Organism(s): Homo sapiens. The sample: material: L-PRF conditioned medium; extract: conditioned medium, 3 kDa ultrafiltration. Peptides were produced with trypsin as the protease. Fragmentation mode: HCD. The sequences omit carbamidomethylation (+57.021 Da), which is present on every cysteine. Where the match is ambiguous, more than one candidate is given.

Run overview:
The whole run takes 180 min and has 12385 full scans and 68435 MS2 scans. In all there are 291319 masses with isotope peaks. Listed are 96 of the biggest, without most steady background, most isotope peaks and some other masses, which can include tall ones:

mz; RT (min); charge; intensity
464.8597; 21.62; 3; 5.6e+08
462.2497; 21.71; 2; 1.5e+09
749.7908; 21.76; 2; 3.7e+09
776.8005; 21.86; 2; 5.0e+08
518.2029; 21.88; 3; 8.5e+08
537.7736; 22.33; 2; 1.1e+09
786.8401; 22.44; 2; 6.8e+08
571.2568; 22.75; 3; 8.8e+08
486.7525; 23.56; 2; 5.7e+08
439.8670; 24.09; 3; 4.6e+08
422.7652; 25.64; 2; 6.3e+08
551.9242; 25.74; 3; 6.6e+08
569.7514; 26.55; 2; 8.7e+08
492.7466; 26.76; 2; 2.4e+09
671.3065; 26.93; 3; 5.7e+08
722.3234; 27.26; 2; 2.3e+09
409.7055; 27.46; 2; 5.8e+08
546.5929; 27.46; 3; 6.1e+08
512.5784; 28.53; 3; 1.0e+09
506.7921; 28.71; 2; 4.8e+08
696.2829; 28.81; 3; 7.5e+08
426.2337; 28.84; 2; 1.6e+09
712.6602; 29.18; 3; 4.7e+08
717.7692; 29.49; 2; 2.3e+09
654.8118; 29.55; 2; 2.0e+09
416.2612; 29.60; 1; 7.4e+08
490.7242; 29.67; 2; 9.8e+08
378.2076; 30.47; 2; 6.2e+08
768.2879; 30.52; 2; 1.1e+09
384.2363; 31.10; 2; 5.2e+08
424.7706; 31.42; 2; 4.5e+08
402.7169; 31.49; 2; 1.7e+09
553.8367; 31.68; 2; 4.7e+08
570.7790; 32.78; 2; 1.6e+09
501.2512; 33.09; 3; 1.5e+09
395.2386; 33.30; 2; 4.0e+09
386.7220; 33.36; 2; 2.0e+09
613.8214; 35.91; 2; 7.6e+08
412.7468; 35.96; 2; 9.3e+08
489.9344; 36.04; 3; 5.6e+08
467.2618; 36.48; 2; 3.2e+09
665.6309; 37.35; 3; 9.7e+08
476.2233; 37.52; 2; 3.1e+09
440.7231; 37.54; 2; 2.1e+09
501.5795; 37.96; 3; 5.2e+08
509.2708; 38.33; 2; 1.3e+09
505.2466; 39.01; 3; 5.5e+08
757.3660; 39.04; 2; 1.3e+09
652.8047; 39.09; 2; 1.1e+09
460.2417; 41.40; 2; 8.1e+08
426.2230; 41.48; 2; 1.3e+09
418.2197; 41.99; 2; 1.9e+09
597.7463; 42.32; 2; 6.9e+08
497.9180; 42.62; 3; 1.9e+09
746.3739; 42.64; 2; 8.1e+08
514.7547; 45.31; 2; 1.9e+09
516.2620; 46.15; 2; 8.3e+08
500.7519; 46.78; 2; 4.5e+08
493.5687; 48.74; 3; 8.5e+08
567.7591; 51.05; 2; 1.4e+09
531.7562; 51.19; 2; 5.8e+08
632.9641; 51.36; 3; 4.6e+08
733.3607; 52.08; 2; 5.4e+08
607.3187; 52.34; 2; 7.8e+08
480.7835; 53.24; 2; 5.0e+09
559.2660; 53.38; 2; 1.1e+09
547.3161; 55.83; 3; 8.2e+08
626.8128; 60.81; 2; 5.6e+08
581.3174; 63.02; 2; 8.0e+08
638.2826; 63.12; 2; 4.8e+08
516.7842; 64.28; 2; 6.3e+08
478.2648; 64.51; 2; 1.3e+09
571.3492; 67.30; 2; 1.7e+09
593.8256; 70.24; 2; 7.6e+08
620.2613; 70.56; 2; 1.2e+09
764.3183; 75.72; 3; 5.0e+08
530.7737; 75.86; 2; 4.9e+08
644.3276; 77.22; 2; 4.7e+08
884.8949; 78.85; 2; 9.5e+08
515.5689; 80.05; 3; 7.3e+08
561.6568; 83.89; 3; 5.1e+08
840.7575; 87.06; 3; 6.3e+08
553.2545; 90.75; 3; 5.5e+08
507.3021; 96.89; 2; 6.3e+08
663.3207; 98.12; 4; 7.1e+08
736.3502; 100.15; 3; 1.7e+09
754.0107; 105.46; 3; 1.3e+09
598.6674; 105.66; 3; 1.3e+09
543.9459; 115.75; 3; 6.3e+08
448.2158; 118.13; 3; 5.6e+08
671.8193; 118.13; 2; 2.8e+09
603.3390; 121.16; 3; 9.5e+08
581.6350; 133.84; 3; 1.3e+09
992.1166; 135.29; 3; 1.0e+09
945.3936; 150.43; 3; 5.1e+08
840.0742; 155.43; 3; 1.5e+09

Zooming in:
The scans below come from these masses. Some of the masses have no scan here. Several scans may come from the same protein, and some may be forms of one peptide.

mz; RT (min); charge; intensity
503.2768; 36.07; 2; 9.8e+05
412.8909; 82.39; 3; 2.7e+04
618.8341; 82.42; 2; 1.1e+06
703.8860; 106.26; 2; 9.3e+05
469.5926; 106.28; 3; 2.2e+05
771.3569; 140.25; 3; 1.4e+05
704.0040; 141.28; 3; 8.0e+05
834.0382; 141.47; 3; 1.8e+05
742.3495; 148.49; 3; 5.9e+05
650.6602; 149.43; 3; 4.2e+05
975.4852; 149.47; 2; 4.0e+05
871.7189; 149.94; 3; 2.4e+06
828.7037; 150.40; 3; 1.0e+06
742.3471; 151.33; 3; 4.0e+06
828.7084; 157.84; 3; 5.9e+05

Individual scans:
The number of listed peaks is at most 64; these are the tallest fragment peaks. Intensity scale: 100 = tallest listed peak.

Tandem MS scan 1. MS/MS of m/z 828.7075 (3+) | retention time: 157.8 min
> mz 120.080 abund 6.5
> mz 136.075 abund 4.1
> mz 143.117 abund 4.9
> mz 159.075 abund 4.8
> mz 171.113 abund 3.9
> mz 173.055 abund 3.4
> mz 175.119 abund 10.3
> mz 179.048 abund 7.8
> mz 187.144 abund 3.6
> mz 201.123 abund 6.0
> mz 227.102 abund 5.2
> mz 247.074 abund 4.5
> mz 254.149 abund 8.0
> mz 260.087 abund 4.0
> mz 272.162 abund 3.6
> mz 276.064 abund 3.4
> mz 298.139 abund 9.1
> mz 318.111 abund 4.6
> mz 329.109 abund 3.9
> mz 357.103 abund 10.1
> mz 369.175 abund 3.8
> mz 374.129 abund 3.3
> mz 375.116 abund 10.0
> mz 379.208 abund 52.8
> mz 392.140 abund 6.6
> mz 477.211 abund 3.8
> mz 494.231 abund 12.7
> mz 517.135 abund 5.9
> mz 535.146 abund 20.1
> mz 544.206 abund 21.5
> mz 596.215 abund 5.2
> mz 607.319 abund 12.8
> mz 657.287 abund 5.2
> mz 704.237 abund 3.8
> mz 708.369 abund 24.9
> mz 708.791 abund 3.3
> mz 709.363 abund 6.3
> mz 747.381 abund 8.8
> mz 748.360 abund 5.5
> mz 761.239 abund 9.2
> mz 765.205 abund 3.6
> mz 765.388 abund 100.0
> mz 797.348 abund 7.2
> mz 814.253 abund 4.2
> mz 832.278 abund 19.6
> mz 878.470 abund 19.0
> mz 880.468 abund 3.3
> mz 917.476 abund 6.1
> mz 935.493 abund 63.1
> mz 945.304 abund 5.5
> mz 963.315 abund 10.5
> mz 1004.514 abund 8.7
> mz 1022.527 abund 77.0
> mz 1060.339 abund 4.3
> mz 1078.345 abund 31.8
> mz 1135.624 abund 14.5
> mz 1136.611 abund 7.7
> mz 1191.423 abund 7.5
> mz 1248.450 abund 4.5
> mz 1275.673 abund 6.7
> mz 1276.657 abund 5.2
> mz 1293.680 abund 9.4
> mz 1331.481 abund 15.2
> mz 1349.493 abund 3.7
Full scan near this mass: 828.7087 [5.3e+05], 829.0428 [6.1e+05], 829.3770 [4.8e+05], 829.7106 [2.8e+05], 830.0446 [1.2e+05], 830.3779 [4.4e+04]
Labelled peaks:
  765.388 y7
  1022.527 y10
  935.493 y9
  379.208 y3
  1078.345 b10
  708.369 y6
  544.206 internal PEAMD
  535.146 b5
  832.278 b8
  878.470 y8
  1331.481 b13-H2O
  607.319 y5
  494.231 y4
  963.315 b9
  175.119 y1
  357.103 b4-H2O
  375.116 b4
  1293.680 y13
  761.239 b7
  298.139 internal PEA
  747.381 y7-H2O
  1004.514 y10-H2O
  254.149 internal LGT-H2O
  1191.423 b11
  1275.673 y13-H2O
  120.080 immonium F
  917.476 y9-H2O
  201.123 internal LS
  517.135 b5-H2O
  748.360 y7-NH3
  945.304 b9-H2O
  227.102 internal PE
  657.287 internal PEAMDL
  1276.657 y13-NH3
  143.117 internal LG-CO
  159.075 internal GT
  318.111 internal AMD
  247.074 internal MD
  1248.450 b12
  1060.339 b10-H2O
  260.087 b3
  171.113 internal LG
  477.211 y4-NH3
  1349.493 b13
  272.162 internal LGT
  276.064 internal DC
  173.055 b2
Peptide: DGSDCPEAMDLGTLSGIGTLDGFR
Match confidence: near certain
From: Fibrinogen alpha chain (FGA, P02671)

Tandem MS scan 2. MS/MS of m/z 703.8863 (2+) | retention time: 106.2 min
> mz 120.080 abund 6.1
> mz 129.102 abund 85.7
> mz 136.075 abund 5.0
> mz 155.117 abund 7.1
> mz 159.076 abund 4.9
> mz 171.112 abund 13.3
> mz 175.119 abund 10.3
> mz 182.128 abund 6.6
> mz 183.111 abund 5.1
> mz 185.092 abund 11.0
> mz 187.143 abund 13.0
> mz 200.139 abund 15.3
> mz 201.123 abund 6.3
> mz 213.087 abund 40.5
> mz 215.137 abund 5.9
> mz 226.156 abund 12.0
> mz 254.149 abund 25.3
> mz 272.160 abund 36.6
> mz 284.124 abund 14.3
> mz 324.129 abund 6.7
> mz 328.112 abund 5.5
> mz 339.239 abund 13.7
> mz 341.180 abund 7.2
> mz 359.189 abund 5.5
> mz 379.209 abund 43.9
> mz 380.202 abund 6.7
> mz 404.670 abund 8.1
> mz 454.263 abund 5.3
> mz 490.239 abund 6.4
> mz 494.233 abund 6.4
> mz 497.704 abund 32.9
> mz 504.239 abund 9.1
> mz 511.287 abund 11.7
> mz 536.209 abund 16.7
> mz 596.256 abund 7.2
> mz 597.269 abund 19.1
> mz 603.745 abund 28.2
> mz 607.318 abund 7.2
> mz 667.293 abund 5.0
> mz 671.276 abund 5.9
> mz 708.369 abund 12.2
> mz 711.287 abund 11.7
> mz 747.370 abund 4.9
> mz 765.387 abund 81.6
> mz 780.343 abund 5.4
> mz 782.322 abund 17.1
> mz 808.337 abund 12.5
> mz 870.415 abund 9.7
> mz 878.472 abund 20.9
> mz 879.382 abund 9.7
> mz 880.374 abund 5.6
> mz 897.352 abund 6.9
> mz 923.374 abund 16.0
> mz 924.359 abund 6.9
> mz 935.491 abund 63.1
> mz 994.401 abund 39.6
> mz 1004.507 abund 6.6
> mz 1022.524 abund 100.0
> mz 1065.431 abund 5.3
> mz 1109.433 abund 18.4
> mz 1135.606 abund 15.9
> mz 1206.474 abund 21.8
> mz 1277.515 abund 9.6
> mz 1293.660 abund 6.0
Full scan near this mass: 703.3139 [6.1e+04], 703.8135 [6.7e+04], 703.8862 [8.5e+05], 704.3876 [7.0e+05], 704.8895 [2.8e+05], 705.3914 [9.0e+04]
Against scan 1, the neutral mass is about 1077.34 Da lighter. The peaks in common include scan 1's y3, y4, y5, y6, y7, y8, y9 and y10. Moved by the same mass: scan 1's b12 to 171.112 (b2 here).
Labelled peaks:
  1022.524 y10
  765.387 y7
  935.491 y9
  379.209 y3
  272.160 b3
  254.149 b3-H2O
  878.472 y8
  1135.606 y11
  171.112 b2
  187.143 internal TL-CO
  708.369 y6
  511.287 b6-H2O
  175.119 y1
  607.318 y5
  1004.507 y10-H2O
  494.233 y4
  201.123 internal LS
  120.080 immonium F
  215.137 internal TL
  359.189 internal GTLS
  454.263 b5-H2O
  183.111 internal LS-H2O
  747.370 y7-H2O
  159.076 internal GT
Peptide: LGTLSGIGTLDGFR
Match confidence: near certain
From: Fibrinogen alpha chain (FGA, P02671)

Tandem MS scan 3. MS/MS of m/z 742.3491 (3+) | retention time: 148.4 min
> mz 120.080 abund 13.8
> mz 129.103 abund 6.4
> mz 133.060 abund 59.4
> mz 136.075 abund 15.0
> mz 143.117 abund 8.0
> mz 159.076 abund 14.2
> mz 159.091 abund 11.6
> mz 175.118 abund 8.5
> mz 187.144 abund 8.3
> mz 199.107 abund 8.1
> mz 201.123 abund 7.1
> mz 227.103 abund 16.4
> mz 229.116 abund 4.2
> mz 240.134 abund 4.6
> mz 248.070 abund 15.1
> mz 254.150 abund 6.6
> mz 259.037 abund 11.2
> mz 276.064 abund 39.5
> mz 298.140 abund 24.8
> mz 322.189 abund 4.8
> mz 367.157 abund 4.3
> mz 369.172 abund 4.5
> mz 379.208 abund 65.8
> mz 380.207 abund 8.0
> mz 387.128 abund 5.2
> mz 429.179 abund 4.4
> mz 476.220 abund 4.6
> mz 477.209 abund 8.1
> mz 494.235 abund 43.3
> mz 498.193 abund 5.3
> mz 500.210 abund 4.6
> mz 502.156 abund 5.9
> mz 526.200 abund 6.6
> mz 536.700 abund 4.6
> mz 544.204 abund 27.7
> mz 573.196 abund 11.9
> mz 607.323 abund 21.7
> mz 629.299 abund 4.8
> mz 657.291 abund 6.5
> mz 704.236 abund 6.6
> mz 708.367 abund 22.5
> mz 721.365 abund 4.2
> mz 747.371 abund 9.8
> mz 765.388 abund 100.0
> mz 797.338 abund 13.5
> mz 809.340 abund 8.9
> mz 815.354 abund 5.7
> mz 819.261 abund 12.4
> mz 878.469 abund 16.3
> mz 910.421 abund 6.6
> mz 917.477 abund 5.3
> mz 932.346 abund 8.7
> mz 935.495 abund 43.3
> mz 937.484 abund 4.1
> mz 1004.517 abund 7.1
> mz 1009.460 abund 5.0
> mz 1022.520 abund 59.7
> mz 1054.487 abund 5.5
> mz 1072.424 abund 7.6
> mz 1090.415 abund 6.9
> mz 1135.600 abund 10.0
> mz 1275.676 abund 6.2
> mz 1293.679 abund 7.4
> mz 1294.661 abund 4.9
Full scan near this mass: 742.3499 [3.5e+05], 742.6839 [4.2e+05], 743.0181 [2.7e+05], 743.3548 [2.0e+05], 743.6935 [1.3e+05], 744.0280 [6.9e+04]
Against scan 1, the neutral mass is about 259.08 Da lighter. Shared peaks include that scan's y4, y5, y6, y7, y8, y9, y10 and y13. Shifted by that mass: that scan's b5 to 276.064 (b2 here), b7 to 502.156 (b4 here), b8 to 573.196 (b5 here), b9 to 704.236 (b6 here), b10 to 819.261 (b7 here).
Labelled peaks:
  765.388 y7
  379.208 y3
  1022.520 y10
  494.235 y4
  935.495 y9
  276.064 b2
  544.204 internal PEAMD
  298.140 internal PEA
  708.367 y6
  607.323 y5
  227.103 internal PE
  878.469 y8
  248.070 a2
  159.076 internal GT
  120.080 immonium F
  819.261 b7
  573.196 b5
  1135.600 y11
  747.371 y7-H2O
  932.346 b8
  175.118 y1
  477.209 y4-NH3
  199.107 internal PE-CO
  1293.679 y13
  201.123 internal LS
  1004.517 y10-H2O
  1090.415 b10
  704.236 b6
  657.291 internal PEAMDL
  1275.676 y13-H2O
  502.156 b4
  917.477 y9-H2O
  322.189 y2
  476.220 y4-H2O
  429.179 internal PEAM
  229.116 internal DL
Peptide: DCPEAMDLGTLSGIGTLDGFR
Match confidence: near certain
From: Fibrinogen alpha chain (FGA, P02671)

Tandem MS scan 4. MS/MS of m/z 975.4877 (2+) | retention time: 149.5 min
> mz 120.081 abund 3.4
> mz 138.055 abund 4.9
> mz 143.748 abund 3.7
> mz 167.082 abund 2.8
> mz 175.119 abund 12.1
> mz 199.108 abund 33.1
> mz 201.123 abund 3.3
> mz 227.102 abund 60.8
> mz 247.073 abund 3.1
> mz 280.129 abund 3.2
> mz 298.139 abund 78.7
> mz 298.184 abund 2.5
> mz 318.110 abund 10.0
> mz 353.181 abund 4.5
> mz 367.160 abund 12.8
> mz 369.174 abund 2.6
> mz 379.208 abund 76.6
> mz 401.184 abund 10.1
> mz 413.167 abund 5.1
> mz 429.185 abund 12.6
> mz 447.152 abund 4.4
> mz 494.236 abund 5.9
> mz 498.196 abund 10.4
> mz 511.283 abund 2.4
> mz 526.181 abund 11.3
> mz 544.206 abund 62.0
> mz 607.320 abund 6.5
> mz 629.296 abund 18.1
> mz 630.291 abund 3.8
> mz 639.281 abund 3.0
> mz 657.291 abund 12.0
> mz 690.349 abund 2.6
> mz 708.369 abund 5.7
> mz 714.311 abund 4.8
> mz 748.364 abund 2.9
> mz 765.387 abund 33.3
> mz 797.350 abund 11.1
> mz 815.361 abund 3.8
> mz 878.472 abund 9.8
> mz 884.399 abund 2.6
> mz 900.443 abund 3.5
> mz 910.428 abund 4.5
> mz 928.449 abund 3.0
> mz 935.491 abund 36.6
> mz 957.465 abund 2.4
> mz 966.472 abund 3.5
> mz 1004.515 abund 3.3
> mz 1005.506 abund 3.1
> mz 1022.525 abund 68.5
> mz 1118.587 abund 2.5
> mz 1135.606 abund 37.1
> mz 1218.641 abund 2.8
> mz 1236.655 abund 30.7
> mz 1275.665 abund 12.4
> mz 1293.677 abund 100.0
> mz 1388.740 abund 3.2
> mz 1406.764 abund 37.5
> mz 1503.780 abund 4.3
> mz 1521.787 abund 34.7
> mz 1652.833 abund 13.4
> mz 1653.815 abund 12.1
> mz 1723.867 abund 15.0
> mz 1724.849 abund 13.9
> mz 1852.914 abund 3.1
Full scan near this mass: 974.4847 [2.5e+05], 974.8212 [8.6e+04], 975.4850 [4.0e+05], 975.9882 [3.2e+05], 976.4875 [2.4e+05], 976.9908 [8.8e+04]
Compared with scan 3, this peptide measures about 275.06 Da lighter. The peaks in common include that scan's y5, y6, y7, y8, y9, y10, y11 and y13. Shifted by that mass: scan 3's b5 to 298.139 (b3 here), b7 to 544.206 (b5 here), b8 to 657.291 (b6 here), b10 to 815.361 (b8 here).
Labelled peaks:
  1293.677 y13
  298.139 b3
  379.208 y3
  1022.525 y10
  544.206 b5
  227.102 b2
  1406.764 y14
  1135.606 y11
  935.491 y9
  1521.787 y15
  765.387 y7
  199.108 a2
  1236.655 y12
  629.296 a6
  1723.867 y17
  1652.833 y16
  429.185 b4
  1275.665 y13-H2O
  175.119 y1
  657.291 b6
  797.350 b8-H2O
  401.184 a4
  318.110 internal AMD
  878.472 y8
  607.320 y5
  494.236 y4
  708.369 y6
  714.311 b7
  910.428 b9-H2O
  447.152 internal EAMD
  1503.780 y15-H2O
  815.361 b8
  966.472 precursor-H2O²⁺
  900.443 a9
  120.081 immonium F
  201.123 internal LS
  1004.515 y10-H2O
  1388.740 y14-H2O
  280.129 b3-H2O
  1005.506 y10-NH3
  247.073 internal MD
  1852.914 y18
  928.449 b9
  639.281 b6-H2O
  748.364 y7-NH3
  1218.641 y12-H2O
  690.349 y6-H2O
  1118.587 y11-NH3
Peptide: PEAMDLGTLSGIGTLDGFR
Match confidence: near certain
From: Fibrinogen alpha chain (FGA, P02671)

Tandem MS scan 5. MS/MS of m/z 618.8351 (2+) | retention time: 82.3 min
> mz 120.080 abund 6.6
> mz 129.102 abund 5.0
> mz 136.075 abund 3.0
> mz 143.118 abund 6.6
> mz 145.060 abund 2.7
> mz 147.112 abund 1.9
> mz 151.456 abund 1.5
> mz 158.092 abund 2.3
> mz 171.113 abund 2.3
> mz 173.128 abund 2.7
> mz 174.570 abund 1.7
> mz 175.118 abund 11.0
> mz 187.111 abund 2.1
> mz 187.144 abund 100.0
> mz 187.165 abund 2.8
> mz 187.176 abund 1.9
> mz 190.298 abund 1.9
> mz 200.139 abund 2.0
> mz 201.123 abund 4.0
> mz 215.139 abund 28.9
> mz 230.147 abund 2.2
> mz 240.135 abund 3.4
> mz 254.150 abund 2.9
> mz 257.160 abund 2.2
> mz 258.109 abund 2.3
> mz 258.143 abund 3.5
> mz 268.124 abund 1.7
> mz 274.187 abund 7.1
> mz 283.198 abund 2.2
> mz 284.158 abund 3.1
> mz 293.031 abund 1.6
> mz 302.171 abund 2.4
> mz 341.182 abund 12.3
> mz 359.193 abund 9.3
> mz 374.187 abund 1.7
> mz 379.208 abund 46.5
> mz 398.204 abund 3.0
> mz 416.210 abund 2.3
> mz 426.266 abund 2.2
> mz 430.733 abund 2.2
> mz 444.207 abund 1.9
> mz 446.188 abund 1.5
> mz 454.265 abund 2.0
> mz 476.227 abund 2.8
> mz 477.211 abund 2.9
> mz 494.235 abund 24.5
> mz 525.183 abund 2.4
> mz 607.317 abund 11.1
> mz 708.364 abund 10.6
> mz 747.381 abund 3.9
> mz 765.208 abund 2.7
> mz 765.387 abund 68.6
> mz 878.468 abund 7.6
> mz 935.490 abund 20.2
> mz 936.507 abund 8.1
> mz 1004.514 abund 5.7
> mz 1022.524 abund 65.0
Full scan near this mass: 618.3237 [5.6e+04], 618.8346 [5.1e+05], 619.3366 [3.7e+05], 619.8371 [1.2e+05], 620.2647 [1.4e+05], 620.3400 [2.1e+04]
Compared with scan 2, the neutral mass is about 170.10 Da lighter. Shared peaks include that scan's y3, y4, y5, y6, y7, y8, y9 and y10.
Labelled peaks:
  187.144 a2
  765.387 y7
  1022.524 y10
  379.208 y3
  215.139 b2
  494.235 y4
  935.490 y9
  341.182 b4-H2O
  607.317 y5
  175.118 y1
  708.364 y6
  359.193 b4
  878.468 y8
  143.118 internal GI-CO
  120.080 immonium F
  1004.514 y10-H2O
  201.123 internal LS
  747.381 y7-H2O
  258.143 internal LSG
  240.135 internal LSG-H2O
  284.158 b3-H2O
  477.211 y4-NH3
  476.227 y4-H2O
  173.128 internal LS-CO
  145.060 internal SG
  302.171 b3
  158.092 y1-NH3
  171.113 internal GI
  430.733 y8-H2O²⁺
  454.265 b5-H2O
  374.187 y7-H2O²⁺
Peptide: TLSGIGTLDGFR
Match confidence: near certain
From: Fibrinogen alpha chain (FGA, P02671)

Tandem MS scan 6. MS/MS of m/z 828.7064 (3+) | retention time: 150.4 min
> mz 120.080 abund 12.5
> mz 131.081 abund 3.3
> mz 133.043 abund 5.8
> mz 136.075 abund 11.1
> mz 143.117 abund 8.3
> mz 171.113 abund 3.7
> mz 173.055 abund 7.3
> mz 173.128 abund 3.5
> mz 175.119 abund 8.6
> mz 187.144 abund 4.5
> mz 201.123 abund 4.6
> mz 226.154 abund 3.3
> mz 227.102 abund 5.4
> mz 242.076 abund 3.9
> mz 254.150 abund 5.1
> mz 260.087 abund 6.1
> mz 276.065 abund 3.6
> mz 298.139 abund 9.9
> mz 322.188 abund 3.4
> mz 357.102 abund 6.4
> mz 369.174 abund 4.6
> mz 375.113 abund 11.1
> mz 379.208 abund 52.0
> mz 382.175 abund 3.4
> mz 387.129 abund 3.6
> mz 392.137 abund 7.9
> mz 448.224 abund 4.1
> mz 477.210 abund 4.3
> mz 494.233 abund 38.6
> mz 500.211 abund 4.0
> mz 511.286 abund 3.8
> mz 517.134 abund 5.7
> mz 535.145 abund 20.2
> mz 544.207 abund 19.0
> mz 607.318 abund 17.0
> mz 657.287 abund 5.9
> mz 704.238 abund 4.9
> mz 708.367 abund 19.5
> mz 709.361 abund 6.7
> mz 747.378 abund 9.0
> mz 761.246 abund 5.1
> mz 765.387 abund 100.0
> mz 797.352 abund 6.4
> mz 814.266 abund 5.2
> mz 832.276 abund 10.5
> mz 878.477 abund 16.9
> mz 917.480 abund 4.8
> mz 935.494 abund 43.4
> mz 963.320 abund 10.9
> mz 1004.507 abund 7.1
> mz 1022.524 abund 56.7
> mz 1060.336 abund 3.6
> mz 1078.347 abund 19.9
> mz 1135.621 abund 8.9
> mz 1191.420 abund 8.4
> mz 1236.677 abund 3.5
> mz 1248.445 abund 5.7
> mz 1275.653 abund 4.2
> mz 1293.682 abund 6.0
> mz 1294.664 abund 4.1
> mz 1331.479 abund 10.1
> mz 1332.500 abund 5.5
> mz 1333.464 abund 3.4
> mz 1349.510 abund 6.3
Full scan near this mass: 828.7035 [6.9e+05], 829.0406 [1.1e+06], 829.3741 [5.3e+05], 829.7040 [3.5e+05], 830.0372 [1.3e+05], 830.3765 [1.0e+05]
Same precursor as scan 1, but 7 min earlier. Recurring here: that scan's y4, y5, y6, y7, y8, y9, y10 and y13.
Labelled peaks:
  765.387 y7
  1022.524 y10
  379.208 y3
  935.494 y9
  494.233 y4
  535.145 b5
  1078.347 b10
  708.367 y6
  544.207 internal PEAMD
  607.318 y5
  878.477 y8
  120.080 immonium F
  375.113 b4
  963.320 b9
  832.276 b8
  1331.479 b13-H2O
  298.139 internal PEA
  747.378 y7-H2O
  1135.621 y11
  175.119 y1
  1191.420 b11
  143.117 internal LG-CO
  173.055 b2
  1004.507 y10-H2O
  357.102 b4-H2O
  1349.510 b13
  260.087 b3
  1293.682 y13
  657.287 internal PEAMDL
  133.043 immonium C(cam)
  517.134 b5-H2O
  1248.445 b12
  227.102 internal PE
  814.266 b8-H2O
  761.246 b7
  917.480 y9-H2O
  201.123 internal LS
  477.210 y4-NH3
  1275.653 y13-H2O
  242.076 b3-H2O
  171.113 internal LG
  1060.336 b10-H2O
  276.065 internal DC
  173.128 internal LS-CO
  322.188 y2
Peptide: DGSDCPEAMDLGTLSGIGTLDGFR
Match confidence: near certain
From: Fibrinogen alpha chain (FGA, P02671)

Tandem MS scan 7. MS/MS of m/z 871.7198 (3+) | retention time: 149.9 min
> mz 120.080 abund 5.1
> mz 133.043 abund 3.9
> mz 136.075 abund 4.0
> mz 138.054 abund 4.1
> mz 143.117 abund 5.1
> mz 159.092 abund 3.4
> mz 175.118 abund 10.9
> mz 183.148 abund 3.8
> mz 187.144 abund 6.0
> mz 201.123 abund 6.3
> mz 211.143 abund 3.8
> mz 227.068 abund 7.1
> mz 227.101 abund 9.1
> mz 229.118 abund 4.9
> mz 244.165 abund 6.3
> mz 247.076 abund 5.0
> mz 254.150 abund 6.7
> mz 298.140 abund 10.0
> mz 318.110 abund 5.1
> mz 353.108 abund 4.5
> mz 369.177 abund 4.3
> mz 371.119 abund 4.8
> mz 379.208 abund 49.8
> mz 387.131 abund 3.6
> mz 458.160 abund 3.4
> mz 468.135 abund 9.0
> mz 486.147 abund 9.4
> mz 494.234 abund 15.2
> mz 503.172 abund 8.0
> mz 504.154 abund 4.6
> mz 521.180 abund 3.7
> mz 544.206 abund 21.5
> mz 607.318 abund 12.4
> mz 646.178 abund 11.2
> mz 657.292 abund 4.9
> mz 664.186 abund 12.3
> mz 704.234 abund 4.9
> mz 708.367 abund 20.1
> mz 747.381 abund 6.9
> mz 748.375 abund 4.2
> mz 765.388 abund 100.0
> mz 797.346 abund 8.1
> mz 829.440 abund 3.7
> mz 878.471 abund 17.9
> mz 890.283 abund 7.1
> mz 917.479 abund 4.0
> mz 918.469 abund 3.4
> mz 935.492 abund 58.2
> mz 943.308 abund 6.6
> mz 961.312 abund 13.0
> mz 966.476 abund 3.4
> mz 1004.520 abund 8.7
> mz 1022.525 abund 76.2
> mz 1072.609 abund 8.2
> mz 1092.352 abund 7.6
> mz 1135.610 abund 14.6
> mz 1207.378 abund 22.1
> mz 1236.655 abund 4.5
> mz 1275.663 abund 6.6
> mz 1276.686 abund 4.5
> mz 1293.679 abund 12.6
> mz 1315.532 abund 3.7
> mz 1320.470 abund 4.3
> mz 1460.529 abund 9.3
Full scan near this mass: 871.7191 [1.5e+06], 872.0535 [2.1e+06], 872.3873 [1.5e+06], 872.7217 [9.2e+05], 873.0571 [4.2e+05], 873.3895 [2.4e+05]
Relative to scan 1, this peptide measures about 129.04 Da heavier. Recurring here: that scan's y4, y5, y6, y7, y8, y9, y10 and y13. Moved by the same mass: scan 1's b4 to 504.154 (b5 here), b5 to 664.186 (b6 here), b7 to 890.283 (b8 here), b8 to 961.312 (b9 here), b9 to 1092.352 (b10 here).
Labelled peaks:
  765.388 y7
  1022.525 y10
  935.492 y9
  379.208 y3
  1207.378 b11
  544.206 internal PEAMD
  708.367 y6
  878.471 y8
  494.234 y4
  1135.610 y11
  961.312 b9
  1293.679 y13
  607.318 y5
  664.186 b6
  646.178 b6-H2O
  175.118 y1
  298.140 internal PEA
  486.147 b5-H2O
  1460.529 b14-H2O
  227.101 internal PE
  1004.520 y10-H2O
  1092.352 b10
  227.068 b2-H2O
  890.283 b8
  747.381 y7-H2O
  1275.663 y13-H2O
  943.308 b9-H2O
  201.123 internal LS
  120.080 immonium F
  318.110 internal AMD
  247.076 internal MD
  657.292 internal PEAMDL
  229.118 internal DL
  371.119 b4-H2O
  504.154 b5
  1236.655 y12
  1320.470 b12
  917.479 y9-H2O
  133.043 immonium C(cam)
  387.131 internal CPE
  918.469 y9-NH3
  966.476 y19-H2O²⁺
Peptide: EDGSDCPEAMDLGTLSGIGTLDGFR
Match confidence: near certain
From: Fibrinogen alpha chain (FGA, P02671)

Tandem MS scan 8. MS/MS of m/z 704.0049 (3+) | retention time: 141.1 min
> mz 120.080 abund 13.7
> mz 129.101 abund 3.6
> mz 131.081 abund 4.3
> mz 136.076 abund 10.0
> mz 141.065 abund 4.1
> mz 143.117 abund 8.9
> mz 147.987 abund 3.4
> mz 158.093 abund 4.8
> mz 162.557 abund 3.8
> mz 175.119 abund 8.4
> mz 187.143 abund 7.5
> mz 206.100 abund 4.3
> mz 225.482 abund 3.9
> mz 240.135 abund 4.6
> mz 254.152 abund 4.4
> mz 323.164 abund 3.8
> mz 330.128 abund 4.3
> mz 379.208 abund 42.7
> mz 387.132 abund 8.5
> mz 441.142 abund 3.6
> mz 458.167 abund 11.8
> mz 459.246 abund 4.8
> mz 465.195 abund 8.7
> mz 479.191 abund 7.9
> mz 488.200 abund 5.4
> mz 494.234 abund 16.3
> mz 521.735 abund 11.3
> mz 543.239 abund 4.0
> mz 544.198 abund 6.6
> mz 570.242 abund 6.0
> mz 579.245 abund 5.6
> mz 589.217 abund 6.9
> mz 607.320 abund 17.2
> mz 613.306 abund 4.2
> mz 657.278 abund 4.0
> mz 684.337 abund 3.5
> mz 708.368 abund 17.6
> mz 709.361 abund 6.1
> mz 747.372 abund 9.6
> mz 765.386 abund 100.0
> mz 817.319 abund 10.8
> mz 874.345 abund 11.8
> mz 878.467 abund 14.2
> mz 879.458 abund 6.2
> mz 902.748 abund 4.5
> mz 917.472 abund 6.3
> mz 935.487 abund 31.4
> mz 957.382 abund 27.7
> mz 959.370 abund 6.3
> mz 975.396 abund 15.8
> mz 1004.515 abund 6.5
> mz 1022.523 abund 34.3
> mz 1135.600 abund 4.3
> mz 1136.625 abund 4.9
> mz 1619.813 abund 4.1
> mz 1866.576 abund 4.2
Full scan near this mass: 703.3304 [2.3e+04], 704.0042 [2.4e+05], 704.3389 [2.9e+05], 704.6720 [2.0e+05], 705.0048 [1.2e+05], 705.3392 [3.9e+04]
Relative to scan 3, the neutral mass is about 115.03 Da lighter. The peaks in common include that scan's y4, y5, y6, y7, y8, y9, y10 and y11. Moved by the same mass: scan 3's b4 to 387.132 (b3 here), b5 to 458.167 (b4 here), b6 to 589.217 (b5 here), b8 to 817.319 (b7 here), b10 to 975.396 (b9 here).
Labelled peaks:
  765.386 y7
  379.208 y3
  1022.523 y10
  935.487 y9
  957.382 b9-H2O
  708.368 y6
  607.320 y5
  494.234 y4
  975.396 b9
  878.467 y8
  120.080 immonium F
  458.167 b4
  874.345 b8
  817.319 b7
  747.372 y7-H2O
  387.132 b3
  175.119 y1
  589.217 b5
  1004.515 y10-H2O
  917.472 y9-H2O
  459.246 y9-H2O²⁺
  158.093 y1-NH3
  1135.600 y11
Peptide: CPEAMDLGTLSGIGTLDGFR
Match confidence: near certain
From: Fibrinogen alpha chain (FGA, P02671)

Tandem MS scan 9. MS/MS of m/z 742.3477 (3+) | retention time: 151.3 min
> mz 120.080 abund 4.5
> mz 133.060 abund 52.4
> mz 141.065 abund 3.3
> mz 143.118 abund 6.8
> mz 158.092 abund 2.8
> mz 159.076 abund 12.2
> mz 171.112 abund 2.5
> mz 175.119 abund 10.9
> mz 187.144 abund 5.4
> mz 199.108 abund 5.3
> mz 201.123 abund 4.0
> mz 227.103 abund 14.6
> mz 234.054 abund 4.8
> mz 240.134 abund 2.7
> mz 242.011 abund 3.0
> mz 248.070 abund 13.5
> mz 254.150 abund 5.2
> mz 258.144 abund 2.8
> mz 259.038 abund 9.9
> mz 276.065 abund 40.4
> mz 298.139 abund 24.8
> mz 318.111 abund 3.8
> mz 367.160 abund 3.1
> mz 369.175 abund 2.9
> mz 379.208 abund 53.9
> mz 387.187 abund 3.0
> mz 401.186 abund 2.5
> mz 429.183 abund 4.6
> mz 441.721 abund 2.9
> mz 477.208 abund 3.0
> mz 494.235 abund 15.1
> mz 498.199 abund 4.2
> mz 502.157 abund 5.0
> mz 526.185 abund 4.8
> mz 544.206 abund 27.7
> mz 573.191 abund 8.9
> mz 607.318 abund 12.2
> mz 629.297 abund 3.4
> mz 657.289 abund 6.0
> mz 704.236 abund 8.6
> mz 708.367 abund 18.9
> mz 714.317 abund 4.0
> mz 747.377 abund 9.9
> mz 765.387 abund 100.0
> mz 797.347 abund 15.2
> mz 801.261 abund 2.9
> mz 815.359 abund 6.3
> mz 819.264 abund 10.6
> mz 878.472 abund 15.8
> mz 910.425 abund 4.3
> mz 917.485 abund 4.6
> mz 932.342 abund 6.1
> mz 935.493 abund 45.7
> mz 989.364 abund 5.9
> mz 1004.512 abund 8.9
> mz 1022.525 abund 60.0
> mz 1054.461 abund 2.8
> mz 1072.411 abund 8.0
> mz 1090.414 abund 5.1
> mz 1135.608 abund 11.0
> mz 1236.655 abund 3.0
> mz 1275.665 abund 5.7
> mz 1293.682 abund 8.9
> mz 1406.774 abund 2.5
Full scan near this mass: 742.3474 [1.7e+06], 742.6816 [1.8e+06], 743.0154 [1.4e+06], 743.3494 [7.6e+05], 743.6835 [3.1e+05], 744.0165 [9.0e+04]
Same precursor as scan 3, but 3 min later. The peaks in common include scan 3's y5, y6, y7, y8, y9, y10, y11 and y13.
Labelled peaks:
  765.387 y7
  1022.525 y10
  379.208 y3
  935.493 y9
  276.065 b2
  544.206 internal PEAMD
  298.139 internal PEA
  708.367 y6
  878.472 y8
  494.235 y4
  227.103 internal PE
  248.070 a2
  159.076 internal GT
  607.318 y5
  1135.608 y11
  175.119 y1
  819.264 b7
  747.377 y7-H2O
  1293.682 y13
  573.191 b5
  1004.512 y10-H2O
  704.236 b6
  1072.411 b10-H2O
  143.118 internal LG-CO
  932.342 b8
  657.289 internal PEAMDL
  989.364 b9
  1275.665 y13-H2O
  199.108 internal PE-CO
  1090.414 b10
  502.157 b4
  917.485 y9-H2O
  120.080 immonium F
  201.123 internal LS
  318.111 internal AMD
  141.065 internal GT-H2O
  387.187 internal DLGT
  477.208 y4-NH3
  1236.655 y12
  258.144 internal LSG
  158.092 y1-NH3
  240.134 internal LSG-H2O
  171.112 internal LG
Peptide: DCPEAMDLGTLSGIGTLDGFR
Match confidence: near certain
From: Fibrinogen alpha chain (FGA, P02671)

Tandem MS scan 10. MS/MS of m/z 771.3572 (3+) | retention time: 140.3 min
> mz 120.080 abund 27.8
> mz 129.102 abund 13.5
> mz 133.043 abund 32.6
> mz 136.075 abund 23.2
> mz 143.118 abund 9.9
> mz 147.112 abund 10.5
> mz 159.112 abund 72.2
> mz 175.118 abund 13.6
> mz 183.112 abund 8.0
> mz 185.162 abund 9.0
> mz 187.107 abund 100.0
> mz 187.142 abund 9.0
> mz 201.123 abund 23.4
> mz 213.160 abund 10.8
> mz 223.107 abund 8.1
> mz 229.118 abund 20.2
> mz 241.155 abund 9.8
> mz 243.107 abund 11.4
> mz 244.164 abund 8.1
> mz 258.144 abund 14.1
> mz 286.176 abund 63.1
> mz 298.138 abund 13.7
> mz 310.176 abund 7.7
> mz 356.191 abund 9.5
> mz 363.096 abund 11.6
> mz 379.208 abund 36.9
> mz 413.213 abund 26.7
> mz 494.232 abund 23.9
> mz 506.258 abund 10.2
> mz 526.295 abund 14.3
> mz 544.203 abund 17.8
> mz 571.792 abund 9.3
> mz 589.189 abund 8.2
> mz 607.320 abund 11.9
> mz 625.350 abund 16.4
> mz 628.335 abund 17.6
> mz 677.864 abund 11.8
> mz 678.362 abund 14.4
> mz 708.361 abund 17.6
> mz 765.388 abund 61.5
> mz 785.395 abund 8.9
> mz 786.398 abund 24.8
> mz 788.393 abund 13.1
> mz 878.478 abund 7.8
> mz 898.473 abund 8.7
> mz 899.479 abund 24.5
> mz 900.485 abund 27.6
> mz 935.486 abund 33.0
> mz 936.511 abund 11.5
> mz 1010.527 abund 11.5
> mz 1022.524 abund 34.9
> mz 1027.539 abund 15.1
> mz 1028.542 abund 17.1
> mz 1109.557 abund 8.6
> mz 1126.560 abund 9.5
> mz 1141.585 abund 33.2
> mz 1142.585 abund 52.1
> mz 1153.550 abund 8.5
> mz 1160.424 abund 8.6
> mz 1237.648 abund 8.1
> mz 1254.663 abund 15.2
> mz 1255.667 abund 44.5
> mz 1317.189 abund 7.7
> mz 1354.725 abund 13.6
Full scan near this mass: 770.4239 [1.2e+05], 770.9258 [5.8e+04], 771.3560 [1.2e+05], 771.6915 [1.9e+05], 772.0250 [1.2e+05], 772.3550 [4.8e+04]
Against scan 3, this peptide measures about 87.02 Da heavier. Recurring here: that scan's y3, y4, y5, y6, y7, y8, y9 and y10. Moved by the same mass: scan 3's b2 to 363.096 (b3 here), b4 to 589.189 (b5 here).
Labelled peaks:
  765.388 y7
  379.208 y3
  1022.524 y10
  935.486 y9
  133.043 immonium C(cam)
  120.080 immonium F
  494.232 y4
  544.203 internal PEAMD
  708.361 y6
  258.144 internal LSG
  298.138 internal PEA
  175.118 y1
  607.320 y5
  363.096 b3
  589.189 b5
  878.478 y8
Peptide: SDCPEAMDLGTLSGIGTLDGFR
Match confidence: near certain
From: Fibrinogen alpha chain (FGA, P02671)

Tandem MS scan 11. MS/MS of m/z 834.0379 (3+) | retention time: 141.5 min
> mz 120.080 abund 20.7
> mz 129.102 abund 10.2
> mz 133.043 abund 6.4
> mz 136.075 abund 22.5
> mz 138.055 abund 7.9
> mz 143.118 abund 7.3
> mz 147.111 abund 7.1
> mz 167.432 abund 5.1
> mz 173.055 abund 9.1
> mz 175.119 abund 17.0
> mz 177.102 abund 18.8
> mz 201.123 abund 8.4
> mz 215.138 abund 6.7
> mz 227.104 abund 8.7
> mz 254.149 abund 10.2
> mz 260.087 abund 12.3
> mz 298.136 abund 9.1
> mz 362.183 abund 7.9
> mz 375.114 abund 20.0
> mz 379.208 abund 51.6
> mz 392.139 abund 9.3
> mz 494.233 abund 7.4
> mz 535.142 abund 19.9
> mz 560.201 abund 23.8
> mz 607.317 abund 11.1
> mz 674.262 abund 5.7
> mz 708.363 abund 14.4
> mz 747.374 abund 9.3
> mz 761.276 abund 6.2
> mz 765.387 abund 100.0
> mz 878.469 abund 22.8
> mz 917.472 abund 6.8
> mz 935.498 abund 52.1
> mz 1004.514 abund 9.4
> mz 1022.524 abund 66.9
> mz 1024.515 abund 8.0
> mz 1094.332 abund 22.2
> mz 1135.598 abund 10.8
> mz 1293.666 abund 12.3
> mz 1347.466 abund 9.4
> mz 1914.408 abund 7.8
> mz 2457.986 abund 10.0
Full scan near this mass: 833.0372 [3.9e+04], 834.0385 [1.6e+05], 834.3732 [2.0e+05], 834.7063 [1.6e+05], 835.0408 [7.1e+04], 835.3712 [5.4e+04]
Compared with scan 1, the neutral mass is about 15.99 Da heavier. Shared peaks include that scan's y4, y5, y6, y7, y8, y9, y10 and y13. Moved by the same mass: scan 1's b10 to 1094.332.
Labelled peaks:
  765.387 y7
  1022.524 y10
  935.498 y9
  379.208 y3
  560.201 internal PEAM[+15.9949]D
  878.469 y8
  1094.332 b10
  120.080 immonium F
  375.114 b4
  535.142 b5
  175.119 y1
  708.363 y6
  1293.666 y13
  260.087 b3
  607.317 y5
  1135.598 y11
  1347.466 b13-H2O
  1004.514 y10-H2O
  747.374 y7-H2O
  298.136 internal PEA
  173.055 b2
  227.104 internal PE
  201.123 internal LS
  362.183 y3-NH3
  494.233 y4
  917.472 y9-H2O
  215.138 internal TL
  133.043 immonium C(cam)
Peptide: DGSDCPEAM[+15.9949]DLGTLSGIGTLDGFR
Match confidence: very likely
Next best: DGSDCP[+15.9949]EAMDLGTLSGIGTLDGFR [long shot]
The peaks do not settle the modification site.
From: Fibrinogen alpha chain (FGA, P02671)

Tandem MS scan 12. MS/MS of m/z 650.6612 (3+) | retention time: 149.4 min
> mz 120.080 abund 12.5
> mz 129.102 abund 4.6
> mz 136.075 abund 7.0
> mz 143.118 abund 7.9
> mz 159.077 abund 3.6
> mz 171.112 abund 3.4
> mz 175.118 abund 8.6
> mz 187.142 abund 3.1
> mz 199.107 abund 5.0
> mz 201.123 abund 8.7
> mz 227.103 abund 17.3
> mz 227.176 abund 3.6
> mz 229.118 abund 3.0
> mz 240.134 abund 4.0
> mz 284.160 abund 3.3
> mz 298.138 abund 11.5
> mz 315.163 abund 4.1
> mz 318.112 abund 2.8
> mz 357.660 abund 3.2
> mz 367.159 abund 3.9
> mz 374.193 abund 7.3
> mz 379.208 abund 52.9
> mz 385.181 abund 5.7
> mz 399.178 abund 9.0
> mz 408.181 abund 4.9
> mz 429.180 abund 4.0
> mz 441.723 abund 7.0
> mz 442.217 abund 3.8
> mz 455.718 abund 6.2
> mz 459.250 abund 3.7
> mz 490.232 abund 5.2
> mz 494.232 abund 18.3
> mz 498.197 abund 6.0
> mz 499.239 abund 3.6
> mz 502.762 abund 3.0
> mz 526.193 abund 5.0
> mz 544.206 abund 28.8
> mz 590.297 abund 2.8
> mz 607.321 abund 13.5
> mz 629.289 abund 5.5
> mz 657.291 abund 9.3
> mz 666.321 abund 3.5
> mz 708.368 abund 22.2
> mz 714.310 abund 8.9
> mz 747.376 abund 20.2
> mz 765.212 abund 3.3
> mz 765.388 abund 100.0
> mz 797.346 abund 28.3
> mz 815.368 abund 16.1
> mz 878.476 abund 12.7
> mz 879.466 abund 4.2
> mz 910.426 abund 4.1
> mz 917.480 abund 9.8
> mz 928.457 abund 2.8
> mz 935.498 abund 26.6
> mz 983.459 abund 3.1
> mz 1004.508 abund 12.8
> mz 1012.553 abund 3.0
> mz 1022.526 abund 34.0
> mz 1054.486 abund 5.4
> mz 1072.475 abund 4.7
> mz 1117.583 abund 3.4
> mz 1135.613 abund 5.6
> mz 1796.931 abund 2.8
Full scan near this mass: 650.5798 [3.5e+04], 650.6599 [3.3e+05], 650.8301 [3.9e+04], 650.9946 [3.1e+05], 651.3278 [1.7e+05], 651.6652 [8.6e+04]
The same neutral mass as scan 4, at another charge and at about the same time. Shared peaks include scan 4's y4, y5, y6, y7, y8, y9, y10 and y11.
Labelled peaks:
  765.388 y7
  379.208 y3
  1022.526 y10
  544.206 b5
  797.346 b8-H2O
  935.498 y9
  708.368 y6
  747.376 y7-H2O
  494.232 y4
  227.103 b2
  815.368 b8
  607.321 y5
  1004.508 y10-H2O
  878.476 y8
  120.080 immonium F
  298.138 b3
  917.480 y9-H2O
  657.291 b6
  714.310 b7
  201.123 internal LS
  175.118 y1
  143.118 internal LG-CO
  374.193 y7-H2O²⁺
  1135.613 y11
  1054.486 b11-H2O
  199.107 a2
  526.193 b5-H2O
  910.426 b9-H2O
  429.180 b4
  459.250 y9-H2O²⁺
  159.077 internal GT
  171.112 internal LG
  1117.583 y11-H2O
  229.118 internal DL
  502.762 y10-H2O²⁺
  318.112 internal AMD
  928.457 b9
  590.297 y5-NH3
Peptide: PEAMDLGTLSGIGTLDGFR
Match confidence: near certain
From: Fibrinogen alpha chain (FGA, P02671)

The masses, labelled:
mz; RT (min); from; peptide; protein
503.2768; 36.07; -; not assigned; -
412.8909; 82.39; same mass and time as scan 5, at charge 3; TLSGIGTLDGFR; FGA
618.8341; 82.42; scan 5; TLSGIGTLDGFR; FGA
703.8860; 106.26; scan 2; LGTLSGIGTLDGFR; FGA
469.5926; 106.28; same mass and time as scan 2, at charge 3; LGTLSGIGTLDGFR; FGA
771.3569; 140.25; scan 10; SDCPEAMDLGTLSGIGTLDGFR; FGA
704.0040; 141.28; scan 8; CPEAMDLGTLSGIGTLDGFR; FGA
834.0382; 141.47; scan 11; DGSDCPEAM[+15.9949]DLGTLSGIGTLDGFR (site uncertain); FGA
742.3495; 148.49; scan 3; DCPEAMDLGTLSGIGTLDGFR; FGA
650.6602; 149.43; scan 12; PEAMDLGTLSGIGTLDGFR; FGA
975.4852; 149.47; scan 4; PEAMDLGTLSGIGTLDGFR; FGA
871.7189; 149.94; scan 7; EDGSDCPEAMDLGTLSGIGTLDGFR; FGA
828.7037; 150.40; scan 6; DGSDCPEAMDLGTLSGIGTLDGFR; FGA
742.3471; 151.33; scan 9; DCPEAMDLGTLSGIGTLDGFR; FGA
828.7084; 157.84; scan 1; DGSDCPEAMDLGTLSGIGTLDGFR; FGA

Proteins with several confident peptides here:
- Scans 1, 2, 3, 4, 5, 6, 7, 8, 9, 10, 11 and 12: 8 peptides of Fibrinogen alpha chain (FGA, P02671). These scans cover residues 486-510 of its 866 residues.